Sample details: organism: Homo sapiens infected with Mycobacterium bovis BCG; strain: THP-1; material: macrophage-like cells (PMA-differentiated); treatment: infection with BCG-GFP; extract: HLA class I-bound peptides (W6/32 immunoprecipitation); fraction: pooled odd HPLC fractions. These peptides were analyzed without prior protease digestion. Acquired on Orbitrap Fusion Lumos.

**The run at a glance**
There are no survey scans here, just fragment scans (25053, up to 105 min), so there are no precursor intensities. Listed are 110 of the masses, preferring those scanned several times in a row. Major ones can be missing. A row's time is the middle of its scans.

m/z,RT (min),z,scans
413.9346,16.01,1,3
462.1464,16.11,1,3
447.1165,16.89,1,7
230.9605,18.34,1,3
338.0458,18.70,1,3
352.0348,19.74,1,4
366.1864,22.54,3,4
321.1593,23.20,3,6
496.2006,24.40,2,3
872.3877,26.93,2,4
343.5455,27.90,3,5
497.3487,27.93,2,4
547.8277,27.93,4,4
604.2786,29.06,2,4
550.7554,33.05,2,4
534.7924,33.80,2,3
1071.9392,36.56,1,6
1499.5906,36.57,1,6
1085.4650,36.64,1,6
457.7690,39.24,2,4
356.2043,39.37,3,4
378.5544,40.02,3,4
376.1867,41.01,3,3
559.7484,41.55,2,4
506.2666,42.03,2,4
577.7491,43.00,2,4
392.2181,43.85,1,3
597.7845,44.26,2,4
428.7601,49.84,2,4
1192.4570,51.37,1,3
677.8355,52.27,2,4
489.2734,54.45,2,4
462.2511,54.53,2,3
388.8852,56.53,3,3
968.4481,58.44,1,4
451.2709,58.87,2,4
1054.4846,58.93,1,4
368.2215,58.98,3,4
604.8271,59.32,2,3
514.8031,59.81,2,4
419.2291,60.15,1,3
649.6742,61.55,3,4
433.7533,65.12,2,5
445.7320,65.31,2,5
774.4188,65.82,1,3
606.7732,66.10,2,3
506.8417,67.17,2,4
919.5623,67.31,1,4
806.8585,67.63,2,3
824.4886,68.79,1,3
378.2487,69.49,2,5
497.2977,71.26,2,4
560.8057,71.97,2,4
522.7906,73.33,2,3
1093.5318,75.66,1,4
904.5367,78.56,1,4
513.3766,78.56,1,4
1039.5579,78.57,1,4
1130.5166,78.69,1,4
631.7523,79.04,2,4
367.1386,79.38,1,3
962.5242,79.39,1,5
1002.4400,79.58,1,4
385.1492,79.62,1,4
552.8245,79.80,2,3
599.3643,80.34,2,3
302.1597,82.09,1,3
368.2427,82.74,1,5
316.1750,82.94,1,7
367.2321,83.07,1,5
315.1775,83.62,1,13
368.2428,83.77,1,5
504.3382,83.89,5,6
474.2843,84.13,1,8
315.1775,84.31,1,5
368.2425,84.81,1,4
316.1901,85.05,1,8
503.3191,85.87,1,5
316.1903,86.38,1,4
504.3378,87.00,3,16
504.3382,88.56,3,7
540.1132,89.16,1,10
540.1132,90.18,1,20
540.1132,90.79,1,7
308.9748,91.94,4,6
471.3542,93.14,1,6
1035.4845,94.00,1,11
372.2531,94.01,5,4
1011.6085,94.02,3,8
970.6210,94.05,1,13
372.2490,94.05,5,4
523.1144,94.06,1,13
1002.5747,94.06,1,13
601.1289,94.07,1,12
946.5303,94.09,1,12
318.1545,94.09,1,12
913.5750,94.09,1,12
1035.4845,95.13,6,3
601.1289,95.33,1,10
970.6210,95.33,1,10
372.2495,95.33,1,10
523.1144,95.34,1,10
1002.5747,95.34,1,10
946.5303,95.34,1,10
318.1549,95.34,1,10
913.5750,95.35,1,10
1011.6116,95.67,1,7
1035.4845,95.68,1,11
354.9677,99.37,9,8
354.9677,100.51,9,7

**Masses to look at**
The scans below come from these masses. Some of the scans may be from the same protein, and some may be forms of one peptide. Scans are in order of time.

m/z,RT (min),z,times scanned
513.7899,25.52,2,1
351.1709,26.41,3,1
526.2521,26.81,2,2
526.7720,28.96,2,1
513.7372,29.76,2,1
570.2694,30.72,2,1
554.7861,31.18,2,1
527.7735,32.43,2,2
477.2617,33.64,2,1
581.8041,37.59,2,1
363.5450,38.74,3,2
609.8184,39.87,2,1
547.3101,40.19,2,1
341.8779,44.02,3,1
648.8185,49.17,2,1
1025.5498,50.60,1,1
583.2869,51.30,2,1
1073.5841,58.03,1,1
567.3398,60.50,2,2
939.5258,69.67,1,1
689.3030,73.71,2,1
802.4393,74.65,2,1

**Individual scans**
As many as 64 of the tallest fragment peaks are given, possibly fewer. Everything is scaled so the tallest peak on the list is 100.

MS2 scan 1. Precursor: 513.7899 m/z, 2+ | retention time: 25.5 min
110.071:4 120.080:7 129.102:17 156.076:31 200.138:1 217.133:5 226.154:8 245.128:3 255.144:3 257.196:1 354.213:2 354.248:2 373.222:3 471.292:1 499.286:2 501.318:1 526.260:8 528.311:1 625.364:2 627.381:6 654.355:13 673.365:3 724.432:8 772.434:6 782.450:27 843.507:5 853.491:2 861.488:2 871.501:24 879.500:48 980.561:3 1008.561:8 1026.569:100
Putative peptide: FPKKGDVVH
Match probability: 0.99
Source protein: Peptidyl-prolyl cis-trans isomerase FKBP3 (FKBP3, Q00688, Homo sapiens)
Explained peaks: 156.076 [y1], 255.144 [y2], 354.213 [y3], 526.260 [y5], 654.355 [y6], 782.450 [y7], 879.500 [y8], 245.128 [b2], 373.222 [b3], 501.318 [b4], 673.365 [b6], 772.434 [b7], 871.501 [b8], 861.488 [y8-H2O], 853.491 [b8-H2O], 217.133 [a2], 843.507 [a8], 1026.569 [p], 226.154 [PK internal], 257.196 [KK internal], 354.248 [PKK internal], 625.364 [PKKGDV internal], 110.071 [Imm-H], 120.080 [Imm-F]

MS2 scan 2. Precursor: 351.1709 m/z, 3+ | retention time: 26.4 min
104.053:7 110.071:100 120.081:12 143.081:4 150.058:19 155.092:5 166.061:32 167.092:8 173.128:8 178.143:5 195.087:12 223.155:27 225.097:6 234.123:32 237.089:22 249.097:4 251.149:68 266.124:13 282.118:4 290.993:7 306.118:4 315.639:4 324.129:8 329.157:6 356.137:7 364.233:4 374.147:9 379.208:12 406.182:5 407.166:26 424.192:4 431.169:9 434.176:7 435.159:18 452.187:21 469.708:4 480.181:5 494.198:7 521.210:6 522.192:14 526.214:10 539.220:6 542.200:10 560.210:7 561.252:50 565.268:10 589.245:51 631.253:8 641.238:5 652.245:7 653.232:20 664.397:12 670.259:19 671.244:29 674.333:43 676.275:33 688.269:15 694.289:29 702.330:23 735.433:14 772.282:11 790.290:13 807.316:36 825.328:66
Putative peptide: ILHQEGHSM
Match probability: 0.99
Source protein: U4/U6 small nuclear ribonucleoprotein Prp4 (PRPF4, O43172, Homo sapiens)
Explained peaks: 150.058 [y1], 237.089 [y2], 374.147 [y3], 431.169 [y4], 560.210 [y5], 688.269 [y6], 825.328 [y7], 469.708 [y8^2], 364.233 [b3], 356.137 [y3-H2O], 542.200 [y5-H2O], 670.259 [y6-H2O], 671.244 [y6-NH3], 807.316 [y7-H2O], 282.118 [GHS internal], 306.118 [EGH-H2O internal], 324.129 [EGH internal], 379.208 [LHQ internal], 452.187 [HQEG internal], 104.053 [Imm-M], 110.071 [Imm-H]

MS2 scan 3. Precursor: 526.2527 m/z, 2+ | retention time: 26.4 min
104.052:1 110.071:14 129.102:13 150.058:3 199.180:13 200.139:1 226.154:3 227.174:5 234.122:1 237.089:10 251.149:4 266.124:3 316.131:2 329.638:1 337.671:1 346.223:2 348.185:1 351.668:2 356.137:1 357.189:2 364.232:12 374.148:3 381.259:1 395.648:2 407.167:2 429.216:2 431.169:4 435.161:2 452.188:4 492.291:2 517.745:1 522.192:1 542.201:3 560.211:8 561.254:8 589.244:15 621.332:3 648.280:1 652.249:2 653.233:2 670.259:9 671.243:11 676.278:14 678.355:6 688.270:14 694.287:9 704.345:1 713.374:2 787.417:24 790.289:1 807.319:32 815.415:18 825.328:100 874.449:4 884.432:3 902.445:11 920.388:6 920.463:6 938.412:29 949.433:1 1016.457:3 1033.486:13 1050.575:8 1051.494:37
The same neutral mass as scan 2, in a different charge state and at about the same time. The peaks in common include scan 2's b3, y1, y2, y3, y4, y5, y6 and y7.
Putative peptide: ILHQEGHSM
Match probability: 0.99
Source protein: U4/U6 small nuclear ribonucleoprotein Prp4 (PRPF4, O43172, Homo sapiens)
Explained peaks: 150.058 [y1], 237.089 [y2], 374.148 [y3], 431.169 [y4], 560.211 [y5], 688.270 [y6], 825.328 [y7], 938.412 [y8], 227.174 [b2], 364.232 [b3], 492.291 [b4], 621.332 [b5], 678.355 [b6], 815.415 [b7], 902.445 [b8], 356.137 [y3-H2O], 542.201 [y5-H2O], 670.259 [y6-H2O], 671.243 [y6-NH3], 807.319 [y7-H2O], 346.223 [b3-H2O], 884.432 [b8-H2O], 199.180 [a2], 787.417 [a7], 874.449 [a8], 1051.494 [p], 251.149 [LH internal], 266.124 [HQ internal], 452.188 [HQEG internal], 104.052 [Imm-M], 110.071 [Imm-H]

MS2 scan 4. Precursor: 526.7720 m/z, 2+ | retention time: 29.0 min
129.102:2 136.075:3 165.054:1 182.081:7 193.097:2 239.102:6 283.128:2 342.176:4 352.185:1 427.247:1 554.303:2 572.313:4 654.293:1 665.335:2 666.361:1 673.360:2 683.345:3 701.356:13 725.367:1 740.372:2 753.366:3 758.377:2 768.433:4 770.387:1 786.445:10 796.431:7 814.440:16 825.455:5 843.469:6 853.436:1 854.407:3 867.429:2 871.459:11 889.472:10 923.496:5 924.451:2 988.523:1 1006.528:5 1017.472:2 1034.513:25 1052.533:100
Putative peptide: EGRTKELGY
Match probability: 0.80
Next best: SVTRAGEIGY (prob. 0.20)
More than one sequence is compatible with the scan.
Source protein: Alpha-2-macroglobulin receptor-associated protein (LRPAP1, P30533, Homo sapiens), if the peptide is right
Explained peaks (first sequence): 182.081 [y1], 239.102 [y2], 352.185 [y3], 923.496 [y8], 572.313 [b5], 701.356 [b6], 814.440 [b7], 871.459 [b8], 554.303 [b5-H2O], 683.345 [b6-H2O], 342.176 [b6-H2O^2], 796.431 [b7-H2O], 673.360 [a6], 786.445 [a7], 843.469 [a8], 1052.533 [p], 136.075 [Imm-Y]

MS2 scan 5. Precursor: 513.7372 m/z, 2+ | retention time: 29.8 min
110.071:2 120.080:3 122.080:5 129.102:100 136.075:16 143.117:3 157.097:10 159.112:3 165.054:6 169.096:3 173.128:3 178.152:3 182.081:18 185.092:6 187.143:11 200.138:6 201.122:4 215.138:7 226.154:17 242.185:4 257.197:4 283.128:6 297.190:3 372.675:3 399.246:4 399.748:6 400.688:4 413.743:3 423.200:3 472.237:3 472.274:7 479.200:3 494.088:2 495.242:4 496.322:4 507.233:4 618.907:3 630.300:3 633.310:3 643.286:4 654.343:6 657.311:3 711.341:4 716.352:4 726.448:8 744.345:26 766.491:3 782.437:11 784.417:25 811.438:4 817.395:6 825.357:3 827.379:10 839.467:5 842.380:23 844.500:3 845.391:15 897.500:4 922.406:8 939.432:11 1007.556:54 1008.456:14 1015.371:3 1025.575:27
Putative peptide: SPMRTGNTY
Match probability: 0.99
Source protein: Histone-lysine N-methyltransferase 2A (KMT2A, Q03164, Homo sapiens)
Explained peaks: 182.081 [y1], 283.128 [y2], 711.341 [y6], 842.380 [y7], 939.432 [y8], 185.092 [b2], 472.237 [b4], 630.300 [b6], 744.345 [b7], 372.675 [b7^2], 845.391 [b8], 423.200 [b8^2], 825.357 [y7-NH3], 922.406 [y8-NH3], 827.379 [b8-H2O], 157.097 [a2], 716.352 [a7], 817.395 [a8], 657.311 [PMRTGN internal], 136.075 [Imm-Y]

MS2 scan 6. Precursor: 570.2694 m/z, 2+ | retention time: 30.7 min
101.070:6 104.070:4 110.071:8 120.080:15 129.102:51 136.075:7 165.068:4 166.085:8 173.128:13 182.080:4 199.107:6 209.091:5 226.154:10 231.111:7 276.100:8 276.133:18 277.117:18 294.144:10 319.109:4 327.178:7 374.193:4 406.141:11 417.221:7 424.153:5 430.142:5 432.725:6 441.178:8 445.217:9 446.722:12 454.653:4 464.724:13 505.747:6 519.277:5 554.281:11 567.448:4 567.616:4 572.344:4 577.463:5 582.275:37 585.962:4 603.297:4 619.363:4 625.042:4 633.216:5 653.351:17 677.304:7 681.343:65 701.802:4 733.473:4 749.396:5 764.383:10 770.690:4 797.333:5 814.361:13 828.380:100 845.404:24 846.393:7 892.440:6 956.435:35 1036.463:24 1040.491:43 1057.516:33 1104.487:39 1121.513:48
Putative peptide: EPVHHVM(ox)QF
Match probability: 0.99
Source protein: Plexin-D1 (PLXND1, Q9Y4D7, Homo sapiens)
Explained peaks: 166.085 [y1], 294.144 [y2], 441.178 [y3], 677.304 [y5], 814.361 [y6], 505.747 [y8^2], 846.393 [b7], 276.133 [y2-H2O], 277.117 [y2-NH3], 424.153 [y3-NH3], 797.333 [y6-NH3], 209.091 [b2-H2O], 445.217 [b4-H2O], 582.275 [b5-H2O], 681.343 [b6-H2O], 828.380 [b7-H2O], 956.435 [b8-H2O], 199.107 [a2], 276.100 [M(ox)Q internal], 374.193 [VHH internal], 101.070 [Imm-Q], 110.071 [Imm-H], 120.080 [Imm-F]

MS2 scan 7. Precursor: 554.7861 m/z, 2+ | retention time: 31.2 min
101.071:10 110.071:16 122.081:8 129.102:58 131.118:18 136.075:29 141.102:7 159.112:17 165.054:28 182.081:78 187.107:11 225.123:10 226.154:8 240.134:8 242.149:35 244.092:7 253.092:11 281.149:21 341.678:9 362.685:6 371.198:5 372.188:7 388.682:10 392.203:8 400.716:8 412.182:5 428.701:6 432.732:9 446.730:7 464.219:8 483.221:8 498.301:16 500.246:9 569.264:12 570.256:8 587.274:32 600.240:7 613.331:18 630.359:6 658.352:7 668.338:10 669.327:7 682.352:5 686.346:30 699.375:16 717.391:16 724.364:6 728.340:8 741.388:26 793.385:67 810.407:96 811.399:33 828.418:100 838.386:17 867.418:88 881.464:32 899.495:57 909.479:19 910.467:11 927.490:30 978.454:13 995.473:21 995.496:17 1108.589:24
Putative peptide: LQKQDQSVY
Match probability: 0.99
Source protein: Paired immunoglobulin-like type 2 receptor alpha (PILRA, Q9UKJ1, Homo sapiens)
Explained peaks: 182.081 [y1], 281.149 [y2], 867.418 [y7], 995.473 [y8], 242.149 [b2], 498.301 [b4], 613.331 [b5], 741.388 [b6], 371.198 [b6^2], 828.418 [b7], 927.490 [b8], 978.454 [y8-NH3], 225.123 [b2-NH3], 724.364 [b6-NH3], 362.685 [b6-NH3^2], 810.407 [b7-H2O], 811.399 [b7-NH3], 909.479 [b8-H2O], 910.467 [b8-NH3], 899.495 [a8], 159.112 [SV-CO internal], 187.107 [SV internal], 244.092 [QD internal], 372.188 [KQD internal], 500.246 [QKQD internal], 101.071 [Imm-Q], 136.075 [Imm-Y]

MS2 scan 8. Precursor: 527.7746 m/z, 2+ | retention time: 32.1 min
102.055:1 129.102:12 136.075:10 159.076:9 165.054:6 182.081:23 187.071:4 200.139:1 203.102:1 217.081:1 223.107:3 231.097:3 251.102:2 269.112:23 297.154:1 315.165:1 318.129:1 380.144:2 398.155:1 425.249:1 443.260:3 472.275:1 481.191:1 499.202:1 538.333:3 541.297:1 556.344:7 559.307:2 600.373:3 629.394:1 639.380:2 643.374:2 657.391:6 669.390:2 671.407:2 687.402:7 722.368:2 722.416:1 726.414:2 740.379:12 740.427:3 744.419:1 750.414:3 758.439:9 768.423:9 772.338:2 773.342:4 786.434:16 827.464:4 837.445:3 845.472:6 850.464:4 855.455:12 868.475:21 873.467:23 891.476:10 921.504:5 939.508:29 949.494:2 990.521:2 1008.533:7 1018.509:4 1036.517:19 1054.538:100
Putative peptide: DAKKLTESY
Match probability: 0.99
Source protein: Plexin-D1 (PLXND1, Q9Y4D7, Homo sapiens)
Explained peaks: 182.081 [y1], 269.112 [y2], 398.155 [y3], 499.202 [y4], 740.379 [y6], 868.475 [y7], 939.508 [y8], 187.071 [b2], 315.165 [b3], 443.260 [b4], 556.344 [b5], 657.391 [b6], 786.434 [b7], 873.467 [b8], 251.102 [y2-H2O], 380.144 [y3-H2O], 481.191 [y4-H2O], 722.368 [y6-H2O], 850.464 [y7-H2O], 921.504 [y8-H2O], 297.154 [b3-H2O], 425.249 [b4-H2O], 538.333 [b5-H2O], 639.380 [b6-H2O], 768.423 [b7-H2O], 855.455 [b8-H2O], 159.076 [a2], 629.394 [a6], 758.439 [a7], 845.472 [a8], 1054.538 [p], 200.139 [AK internal], 203.102 [TE-CO internal], 217.081 [ES internal], 231.097 [TE internal], 318.129 [TES internal], 472.275 [KLTE internal], 102.055 [Imm-E], 136.075 [Imm-Y]

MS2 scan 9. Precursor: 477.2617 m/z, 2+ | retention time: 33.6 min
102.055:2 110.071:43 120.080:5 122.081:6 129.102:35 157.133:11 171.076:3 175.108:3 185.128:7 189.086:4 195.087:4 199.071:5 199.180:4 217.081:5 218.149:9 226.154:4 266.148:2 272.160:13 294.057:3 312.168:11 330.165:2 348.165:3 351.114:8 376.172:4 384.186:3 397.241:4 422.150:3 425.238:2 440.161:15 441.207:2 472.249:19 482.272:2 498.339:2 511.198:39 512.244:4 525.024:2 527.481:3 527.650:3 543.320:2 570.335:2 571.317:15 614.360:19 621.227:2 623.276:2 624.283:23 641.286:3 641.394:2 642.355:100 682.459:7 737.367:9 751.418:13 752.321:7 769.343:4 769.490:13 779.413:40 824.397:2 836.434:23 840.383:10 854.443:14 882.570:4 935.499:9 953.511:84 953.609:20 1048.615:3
Putative peptide: RLSDVAHGV
Match probability: 0.95
Source protein: Plexin-D1 (PLXND1, Q9Y4D7, Homo sapiens)
Explained peaks: 175.108 [y2], 312.168 [y3], 482.272 [y5], 472.249 [b4], 571.317 [b5], 642.355 [b6], 779.413 [b7], 836.434 [b8], 543.320 [a5], 614.360 [a6], 751.418 [a7], 953.511 [p], 110.071 [Imm-H]

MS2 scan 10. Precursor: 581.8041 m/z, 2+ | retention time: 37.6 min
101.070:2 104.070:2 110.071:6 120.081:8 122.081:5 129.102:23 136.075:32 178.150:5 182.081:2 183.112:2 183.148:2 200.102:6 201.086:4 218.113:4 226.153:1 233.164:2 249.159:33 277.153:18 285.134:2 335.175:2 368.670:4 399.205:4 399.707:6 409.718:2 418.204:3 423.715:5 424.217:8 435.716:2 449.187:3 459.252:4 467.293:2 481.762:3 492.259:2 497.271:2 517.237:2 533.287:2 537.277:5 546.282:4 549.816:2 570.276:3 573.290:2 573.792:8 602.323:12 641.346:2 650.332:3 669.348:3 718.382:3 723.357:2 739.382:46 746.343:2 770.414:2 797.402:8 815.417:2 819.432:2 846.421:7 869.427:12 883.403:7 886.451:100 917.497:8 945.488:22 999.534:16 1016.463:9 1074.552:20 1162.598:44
Putative peptide: YLFHREVQA
Match probability: 0.99
Source protein: Protein BANP (BANP, Q8N9N5, Homo sapiens)
Explained peaks: 218.113 [y2], 602.323 [y5], 739.382 [y6], 886.451 [y7], 999.534 [y8], 277.153 [b2], 424.217 [b3], 846.421 [b6], 423.715 [b6^2], 945.488 [b7], 537.277 [b8^2], 200.102 [y2-H2O], 201.086 [y2-NH3], 869.427 [y7-NH3], 249.159 [a2], 917.497 [a7], 573.290 [p-NH3^2], 1162.598 [p], 285.134 [FH internal], 570.276 [FHRE internal], 101.070 [Imm-Q], 110.071 [Imm-H], 120.081 [Imm-F], 136.075 [Imm-Y]

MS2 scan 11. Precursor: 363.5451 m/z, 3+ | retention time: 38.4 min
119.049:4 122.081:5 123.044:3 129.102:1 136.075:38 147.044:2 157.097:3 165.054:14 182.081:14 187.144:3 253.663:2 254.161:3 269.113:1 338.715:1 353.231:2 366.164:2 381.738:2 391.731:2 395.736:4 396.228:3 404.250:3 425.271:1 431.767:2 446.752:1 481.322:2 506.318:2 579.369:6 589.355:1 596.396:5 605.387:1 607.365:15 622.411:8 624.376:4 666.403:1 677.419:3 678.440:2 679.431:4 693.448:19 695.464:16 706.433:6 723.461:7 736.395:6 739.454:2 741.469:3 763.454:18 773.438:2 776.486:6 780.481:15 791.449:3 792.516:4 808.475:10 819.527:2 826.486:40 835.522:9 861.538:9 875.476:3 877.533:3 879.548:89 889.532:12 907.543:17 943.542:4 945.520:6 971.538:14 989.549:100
Putative peptide: VPRIRTPSY
Match probability: 0.99
Source protein: Histone-lysine N-methyltransferase 2A (KMT2A, Q03164, Homo sapiens)
Explained peaks: 182.081 [y1], 269.113 [y2], 366.164 [y3], 736.395 [y6], 446.752 [y7^2], 989.549 [y8], 353.231 [b3], 622.411 [b5], 723.461 [b6], 907.543 [b8], 875.476 [y7-NH3], 971.538 [y8-H2O], 605.387 [b5-NH3], 706.433 [b6-NH3], 889.532 [b8-H2O], 695.464 [a6], 879.548 [a8], 136.075 [Imm-Y]

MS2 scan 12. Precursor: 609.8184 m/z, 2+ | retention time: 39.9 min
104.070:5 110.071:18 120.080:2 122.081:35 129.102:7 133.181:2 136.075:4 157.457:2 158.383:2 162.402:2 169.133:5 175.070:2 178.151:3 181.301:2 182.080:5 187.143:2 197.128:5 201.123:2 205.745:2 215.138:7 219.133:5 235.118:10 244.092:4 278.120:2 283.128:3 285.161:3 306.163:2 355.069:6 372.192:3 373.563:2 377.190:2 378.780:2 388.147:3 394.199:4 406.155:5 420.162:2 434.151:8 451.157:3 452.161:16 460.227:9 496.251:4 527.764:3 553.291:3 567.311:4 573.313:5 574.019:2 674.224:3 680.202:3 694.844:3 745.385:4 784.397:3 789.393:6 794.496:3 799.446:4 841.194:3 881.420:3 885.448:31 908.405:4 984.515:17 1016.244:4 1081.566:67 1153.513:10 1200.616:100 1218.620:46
Putative peptide: HPVTMRTITY
Match probability: 0.99
Source protein: 4'-phosphopantetheine phosphatase (PANK4, Q9NVE7, Homo sapiens)
Explained peaks: 182.080 [y1], 283.128 [y2], 784.397 [y6], 885.448 [y7], 984.515 [y8], 1081.566 [y9], 235.118 [b2], 1218.620 [p], 110.071 [Imm-H], 136.075 [Imm-Y]

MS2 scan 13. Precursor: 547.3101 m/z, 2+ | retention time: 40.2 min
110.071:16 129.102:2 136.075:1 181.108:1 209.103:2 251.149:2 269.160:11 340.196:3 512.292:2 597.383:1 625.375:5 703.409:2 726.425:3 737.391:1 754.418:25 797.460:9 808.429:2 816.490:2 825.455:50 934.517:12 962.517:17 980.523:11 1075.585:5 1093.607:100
Putative peptide: RLQNIEAHL
Match probability: 0.98
Source protein: MAP3K12-binding inhibitory protein 1 (MBIP, Q9NS73, Homo sapiens)
Explained peaks: 269.160 [y2], 340.196 [y3], 512.292 [b4], 625.375 [b5], 754.418 [b6], 825.455 [b7], 962.517 [b8], 251.149 [y2-H2O], 737.391 [b6-NH3], 808.429 [b7-NH3], 597.383 [a5], 726.425 [a6], 797.460 [a7], 934.517 [a8], 1093.607 [p], 181.108 [AH-CO internal], 209.103 [AH internal], 110.071 [Imm-H]

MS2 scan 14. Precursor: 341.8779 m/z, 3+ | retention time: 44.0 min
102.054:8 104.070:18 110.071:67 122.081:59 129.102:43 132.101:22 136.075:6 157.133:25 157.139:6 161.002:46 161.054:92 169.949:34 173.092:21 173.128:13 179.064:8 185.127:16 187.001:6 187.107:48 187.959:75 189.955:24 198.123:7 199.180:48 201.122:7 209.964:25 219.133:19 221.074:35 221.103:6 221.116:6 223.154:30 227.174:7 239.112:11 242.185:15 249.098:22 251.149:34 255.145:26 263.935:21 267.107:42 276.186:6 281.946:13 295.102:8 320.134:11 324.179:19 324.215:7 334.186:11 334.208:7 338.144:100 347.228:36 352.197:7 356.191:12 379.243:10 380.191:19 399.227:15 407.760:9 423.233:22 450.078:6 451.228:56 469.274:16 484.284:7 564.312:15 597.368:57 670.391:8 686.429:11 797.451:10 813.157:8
Putative peptide: LLAEHIKSL
Match probability: 0.99
Source protein: Integrator complex subunit 3 (INTS3, Q68E01, Homo sapiens)
Explained peaks: 132.101 [y1], 219.133 [y2], 347.228 [y3], 597.368 [y5], 797.451 [y7], 399.227 [y7^2], 227.174 [b2], 564.312 [b5], 201.122 [y2-H2O], 199.180 [a2], 320.134 [AEH-H2O internal], 338.144 [AEH internal], 379.243 [HIK internal], 380.191 [EHI internal], 451.228 [LAEH internal], 102.054 [Imm-E], 110.071 [Imm-H]

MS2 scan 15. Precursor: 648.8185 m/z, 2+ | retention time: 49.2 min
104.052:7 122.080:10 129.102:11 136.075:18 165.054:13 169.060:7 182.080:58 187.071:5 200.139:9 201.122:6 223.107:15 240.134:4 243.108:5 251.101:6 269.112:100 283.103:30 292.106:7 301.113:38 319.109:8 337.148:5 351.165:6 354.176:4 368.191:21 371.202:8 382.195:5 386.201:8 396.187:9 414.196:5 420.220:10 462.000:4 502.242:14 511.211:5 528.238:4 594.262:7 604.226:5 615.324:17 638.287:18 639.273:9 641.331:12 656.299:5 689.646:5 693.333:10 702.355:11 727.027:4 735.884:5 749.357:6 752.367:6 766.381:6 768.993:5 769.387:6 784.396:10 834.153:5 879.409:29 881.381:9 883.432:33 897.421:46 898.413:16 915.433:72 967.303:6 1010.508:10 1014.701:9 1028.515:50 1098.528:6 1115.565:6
Putative peptide: EGNINQKMISY
Match probability: 0.99
Source protein: Zinc finger protein 780A (ZNF780A, O75290, Homo sapiens)
Explained peaks: 182.080 [y1], 269.112 [y2], 382.195 [y3], 641.331 [y5], 769.387 [y6], 883.432 [y7], 187.071 [b2], 301.113 [b3], 414.196 [b4], 528.238 [b5], 656.299 [b6], 784.396 [b7], 915.433 [b8], 1028.515 [b9], 251.101 [y2-H2O], 752.367 [y6-NH3], 169.060 [b2-H2O], 283.103 [b3-H2O], 396.187 [b4-H2O], 511.211 [b5-NH3], 638.287 [b6-H2O], 639.273 [b6-NH3], 766.381 [b7-H2O], 897.421 [b8-H2O], 898.413 [b8-NH3], 1010.508 [b9-H2O], 1098.528 [b10-NH3], 386.201 [a4], 201.122 [IS internal], 243.108 [NQ internal], 371.202 [NQK internal], 502.242 [NQKM internal], 104.052 [Imm-M], 136.075 [Imm-Y]

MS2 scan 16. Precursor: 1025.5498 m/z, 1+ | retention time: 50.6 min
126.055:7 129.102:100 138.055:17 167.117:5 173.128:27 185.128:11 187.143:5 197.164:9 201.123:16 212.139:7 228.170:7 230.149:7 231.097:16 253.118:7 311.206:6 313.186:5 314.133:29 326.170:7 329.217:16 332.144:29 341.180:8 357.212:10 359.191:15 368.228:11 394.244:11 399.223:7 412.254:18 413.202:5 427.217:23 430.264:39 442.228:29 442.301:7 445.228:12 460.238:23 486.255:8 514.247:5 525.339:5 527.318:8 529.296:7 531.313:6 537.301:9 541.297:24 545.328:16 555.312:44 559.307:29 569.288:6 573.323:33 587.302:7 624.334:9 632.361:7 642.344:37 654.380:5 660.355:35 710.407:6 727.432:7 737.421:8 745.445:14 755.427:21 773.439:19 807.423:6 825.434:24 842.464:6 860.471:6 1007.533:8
Putative peptide: TVKTETISF
Match probability: 0.99
Source protein: Band 4.1-like protein 3 (EPB41L3, Q9Y2J2, Homo sapiens)
Explained peaks: 253.118 [y2], 825.434 [y7], 201.123 [b2], 329.217 [b3], 430.264 [b4], 559.307 [b5], 660.355 [b6], 773.439 [b7], 860.471 [b8], 807.423 [y7-H2O], 412.254 [b4-H2O], 541.297 [b5-H2O], 642.344 [b6-H2O], 755.427 [b7-H2O], 842.464 [b8-H2O], 173.128 [a2], 531.313 [a5], 632.361 [a6], 745.445 [a7], 1007.533 [p-H2O], 314.133 [TET-H2O internal], 332.144 [TET internal], 341.180 [KTE-H2O internal], 359.191 [KTE internal], 445.228 [TETI internal], 460.238 [KTET internal]

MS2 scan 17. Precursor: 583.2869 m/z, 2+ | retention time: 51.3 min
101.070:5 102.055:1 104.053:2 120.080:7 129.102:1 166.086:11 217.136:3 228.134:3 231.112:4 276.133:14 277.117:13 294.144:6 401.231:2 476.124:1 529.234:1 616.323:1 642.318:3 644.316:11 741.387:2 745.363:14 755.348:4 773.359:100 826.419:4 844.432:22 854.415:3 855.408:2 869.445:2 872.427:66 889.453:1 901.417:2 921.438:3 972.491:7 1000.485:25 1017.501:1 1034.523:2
Putative peptide: MLRNEEVQF
Match probability: 0.99
Source protein: Ribosomal oxygenase 1 (RIOX1, Q9H6W3, Homo sapiens)
Explained peaks: 166.086 [y1], 294.144 [y2], 921.438 [y7], 1034.523 [y8], 401.231 [b3], 644.316 [b5], 773.359 [b6], 872.427 [b7], 1000.485 [b8], 276.133 [y2-H2O], 277.117 [y2-NH3], 1017.501 [y8-NH3], 755.348 [b6-H2O], 854.415 [b7-H2O], 855.408 [b7-NH3], 217.136 [a2], 616.323 [a5], 745.363 [a6], 844.432 [a7], 972.491 [a8], 228.134 [VQ internal], 529.234 [RNEE internal], 101.070 [Imm-Q], 102.055 [Imm-E], 104.053 [Imm-M], 120.080 [Imm-F]

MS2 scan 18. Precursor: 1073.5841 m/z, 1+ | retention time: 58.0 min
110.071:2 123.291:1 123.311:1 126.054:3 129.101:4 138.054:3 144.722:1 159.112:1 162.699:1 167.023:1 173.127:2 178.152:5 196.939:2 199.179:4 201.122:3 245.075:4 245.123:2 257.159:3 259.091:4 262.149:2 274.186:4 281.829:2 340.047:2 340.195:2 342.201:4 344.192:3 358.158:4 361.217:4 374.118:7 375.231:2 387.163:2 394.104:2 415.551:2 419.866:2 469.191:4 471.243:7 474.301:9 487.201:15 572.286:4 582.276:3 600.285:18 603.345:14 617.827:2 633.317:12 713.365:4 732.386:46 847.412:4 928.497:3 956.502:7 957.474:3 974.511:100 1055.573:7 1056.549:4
Putative peptide: LLDEEISRV
Match probability: 0.99
Source protein: KH domain-containing RNA-binding protein QKI (QKI, Q96PU8, Homo sapiens)
Explained peaks: 274.186 [y2], 361.217 [y3], 474.301 [y4], 603.345 [y5], 732.386 [y6], 847.412 [y7], 342.201 [b3], 471.243 [b4], 600.285 [b5], 713.365 [b6], 956.502 [b8], 582.276 [b5-H2O], 199.179 [a2], 572.286 [a5], 1055.573 [p-H2O], 1056.549 [p-NH3], 358.158 [LDE internal], 374.118 [DEE internal], 487.201 [LDEE internal]

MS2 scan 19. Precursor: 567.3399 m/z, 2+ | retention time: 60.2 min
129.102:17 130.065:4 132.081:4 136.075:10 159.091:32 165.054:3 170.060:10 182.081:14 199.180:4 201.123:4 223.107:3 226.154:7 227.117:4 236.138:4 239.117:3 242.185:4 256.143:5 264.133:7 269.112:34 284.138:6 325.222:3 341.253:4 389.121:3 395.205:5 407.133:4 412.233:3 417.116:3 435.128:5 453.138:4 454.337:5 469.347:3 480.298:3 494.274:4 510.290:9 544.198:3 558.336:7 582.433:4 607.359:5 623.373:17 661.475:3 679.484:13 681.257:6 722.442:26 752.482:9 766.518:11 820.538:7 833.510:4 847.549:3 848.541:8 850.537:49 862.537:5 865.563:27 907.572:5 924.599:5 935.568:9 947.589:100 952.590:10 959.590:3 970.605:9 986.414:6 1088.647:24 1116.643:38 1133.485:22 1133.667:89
Putative peptide: WPKVLKISY
Match probability: 0.99
Source protein: Band 4.1-like protein 3 (EPB41L3, Q9Y2J2, Homo sapiens) (or a close relative)
Explained peaks: 182.081 [y1], 269.112 [y2], 510.290 [y4], 623.373 [y5], 722.442 [y6], 850.537 [y7], 947.589 [y8], 284.138 [b2], 412.233 [b3], 752.482 [b6], 865.563 [b7], 952.590 [b8], 833.510 [y7-NH3], 395.205 [b3-NH3], 494.274 [b4-NH3], 607.359 [b5-NH3], 847.549 [b7-H2O], 848.541 [b7-NH3], 935.568 [b8-NH3], 256.143 [a2], 924.599 [a8], 558.336 [p-H2O^2], 1133.667 [p], 201.123 [IS internal], 226.154 [PK internal], 242.185 [LK internal], 325.222 [PKV internal], 341.253 [KVL internal], 454.337 [VLKI internal], 469.347 [KVLK internal], 679.484 [PKVLKI internal], 136.075 [Imm-Y], 159.091 [Imm-W]

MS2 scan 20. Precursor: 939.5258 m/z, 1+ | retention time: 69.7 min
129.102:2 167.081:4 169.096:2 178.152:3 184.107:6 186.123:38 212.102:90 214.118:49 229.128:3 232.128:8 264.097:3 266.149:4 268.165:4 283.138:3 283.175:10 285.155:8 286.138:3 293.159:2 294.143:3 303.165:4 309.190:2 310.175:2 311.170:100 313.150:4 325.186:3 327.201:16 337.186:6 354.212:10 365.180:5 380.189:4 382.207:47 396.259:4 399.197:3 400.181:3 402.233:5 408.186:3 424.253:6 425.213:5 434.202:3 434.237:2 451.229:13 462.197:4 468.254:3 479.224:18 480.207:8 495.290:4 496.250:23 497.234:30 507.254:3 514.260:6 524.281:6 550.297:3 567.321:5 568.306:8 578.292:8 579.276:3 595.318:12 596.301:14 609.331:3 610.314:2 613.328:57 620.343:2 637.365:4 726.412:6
Putative peptide: NVIPNVANV
Match probability: 0.99
Source protein: Terminal nucleotidyltransferase 5A (TENT5A, Q96IP4, Homo sapiens)
Explained peaks: 232.128 [y2], 303.165 [y3], 402.233 [y4], 613.328 [y6], 726.412 [y7], 214.118 [b2], 327.201 [b3], 424.253 [b4], 637.365 [b6], 285.155 [y3-H2O], 596.301 [y6-NH3], 620.343 [b6-NH3], 186.123 [a2], 396.259 [a4], 311.170 [PNV internal], 325.186 [IPN internal], 382.207 [PNVA internal], 399.197 [NVAN internal], 496.250 [PNVAN internal]

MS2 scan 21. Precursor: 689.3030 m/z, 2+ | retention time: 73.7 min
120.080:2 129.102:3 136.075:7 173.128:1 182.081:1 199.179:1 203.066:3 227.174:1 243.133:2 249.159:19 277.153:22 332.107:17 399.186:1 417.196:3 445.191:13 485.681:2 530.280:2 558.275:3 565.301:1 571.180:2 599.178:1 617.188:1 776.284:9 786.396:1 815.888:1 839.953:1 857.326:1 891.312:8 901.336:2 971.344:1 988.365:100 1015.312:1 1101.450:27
Putative peptide: YLISC(cam)VWNC(cam)Y
Match probability: 0.65
Next best: anything else (prob. 0.35)
Source protein: Lysosomal-associated transmembrane protein 4B (LAPTM4B, Q86VI4, Homo sapiens), if the peptide is right
Explained peaks: 182.081 [y1], 901.336 [y6], 988.365 [y7], 1101.450 [y8], 277.153 [b2], 971.344 [y7-NH3], 249.159 [a2], 199.179 [LI-CO internal], 227.174 [LI internal], 136.075 [Imm-Y]

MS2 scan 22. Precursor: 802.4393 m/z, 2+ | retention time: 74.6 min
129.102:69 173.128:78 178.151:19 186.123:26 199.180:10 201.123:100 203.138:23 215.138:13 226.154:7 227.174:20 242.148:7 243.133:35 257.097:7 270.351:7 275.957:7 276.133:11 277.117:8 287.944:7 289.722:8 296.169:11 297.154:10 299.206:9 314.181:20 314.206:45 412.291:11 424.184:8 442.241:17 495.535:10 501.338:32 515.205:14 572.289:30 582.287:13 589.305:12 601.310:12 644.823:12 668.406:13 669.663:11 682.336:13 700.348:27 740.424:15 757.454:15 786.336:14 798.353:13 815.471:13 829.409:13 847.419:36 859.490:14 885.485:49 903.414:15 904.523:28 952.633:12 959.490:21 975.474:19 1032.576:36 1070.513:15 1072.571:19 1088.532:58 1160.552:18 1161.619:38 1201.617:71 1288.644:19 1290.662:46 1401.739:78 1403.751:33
Putative peptide: SLLEEQFQQGKLLA
Match probability: 0.99
Source protein: Small ribosomal subunit protein eS8 (RPS8, P62241, Homo sapiens)
Explained peaks: 203.138 [y2], 501.338 [y5], 757.454 [y7], 904.523 [y8], 1032.576 [y9], 1161.619 [y10], 1290.662 [y11], 1403.751 [y12], 201.123 [b2], 314.206 [b3], 572.289 [b5], 700.348 [b6], 847.419 [b7], 975.474 [b8], 1160.552 [b10], 1288.644 [b11], 644.823 [b11^2], 1401.739 [b12], 740.424 [y7-NH3], 682.336 [b6-H2O], 829.409 [b7-H2O], 173.128 [a2], 186.123 [GK internal], 199.180 [LL-CO internal], 215.138 [LE-CO internal], 227.174 [LL internal], 243.133 [LE internal], 276.133 [QF internal], 299.206 [GKL internal], 314.181 [QGK internal], 412.291 [GKLL internal], 442.241 [QQGK internal]

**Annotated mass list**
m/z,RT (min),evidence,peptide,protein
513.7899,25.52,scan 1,FPKKGDVVH,FKBP3
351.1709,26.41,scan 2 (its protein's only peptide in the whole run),ILHQEGHSM,PRPF4 (rests on one peptide)
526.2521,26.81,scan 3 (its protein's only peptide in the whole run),ILHQEGHSM,PRPF4 (rests on one peptide)
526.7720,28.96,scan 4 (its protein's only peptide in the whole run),EGRTKELGY (uncertain),"LRPAP1, if the peptide is right (rests on one peptide)"
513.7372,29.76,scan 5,SPMRTGNTY,KMT2A
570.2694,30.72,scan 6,EPVHHVM(ox)QF,PLXND1
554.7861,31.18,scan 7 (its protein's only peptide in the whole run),LQKQDQSVY,PILRA (rests on one peptide)
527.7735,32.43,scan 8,DAKKLTESY,PLXND1
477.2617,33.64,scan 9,RLSDVAHGV,PLXND1
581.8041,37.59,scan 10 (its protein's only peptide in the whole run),YLFHREVQA,BANP (rests on one peptide)
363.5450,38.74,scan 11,VPRIRTPSY,KMT2A
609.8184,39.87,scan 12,HPVTMRTITY,PANK4
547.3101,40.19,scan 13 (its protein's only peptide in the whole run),RLQNIEAHL,MBIP (rests on one peptide)
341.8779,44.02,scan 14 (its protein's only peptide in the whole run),LLAEHIKSL,INTS3 (rests on one peptide)
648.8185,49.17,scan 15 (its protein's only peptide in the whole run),EGNINQKMISY,ZNF780A (rests on one peptide)
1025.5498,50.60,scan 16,TVKTETISF,EPB41L3
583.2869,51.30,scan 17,MLRNEEVQF,RIOX1
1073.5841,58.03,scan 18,LLDEEISRV,QKI
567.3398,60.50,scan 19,WPKVLKISY,EPB41L3 (or a close relative)
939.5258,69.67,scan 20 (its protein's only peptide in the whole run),NVIPNVANV,TENT5A (rests on one peptide)
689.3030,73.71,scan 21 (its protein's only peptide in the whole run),YLISC(cam)VWNC(cam)Y (uncertain),"LAPTM4B, if the peptide is right (rests on one peptide)"
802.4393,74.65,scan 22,SLLEEQFQQGKLLA,RPS8

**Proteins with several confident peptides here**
- Scans 5 and 11: 2 peptides of Histone-lysine N-methyltransferase 2A (KMT2A, Q03164, Homo sapiens). These scans cover residues 2142-2150 and 2211-2219 of its 3969 residues.
- Scans 6, 8 and 9: 3 peptides of Plexin-D1 (PLXND1, Q9Y4D7, Homo sapiens). These scans cover residues 330-338, 517-525 and 919-927 of its 1925 residues.
- Scans 16 and 19: 2 peptides of Band 4.1-like protein 3 (EPB41L3, Q9Y2J2, Homo sapiens). These scans cover residues 334-342 and 950-958 of its 1087 residues. 1 of the peptides could also come from a close relative.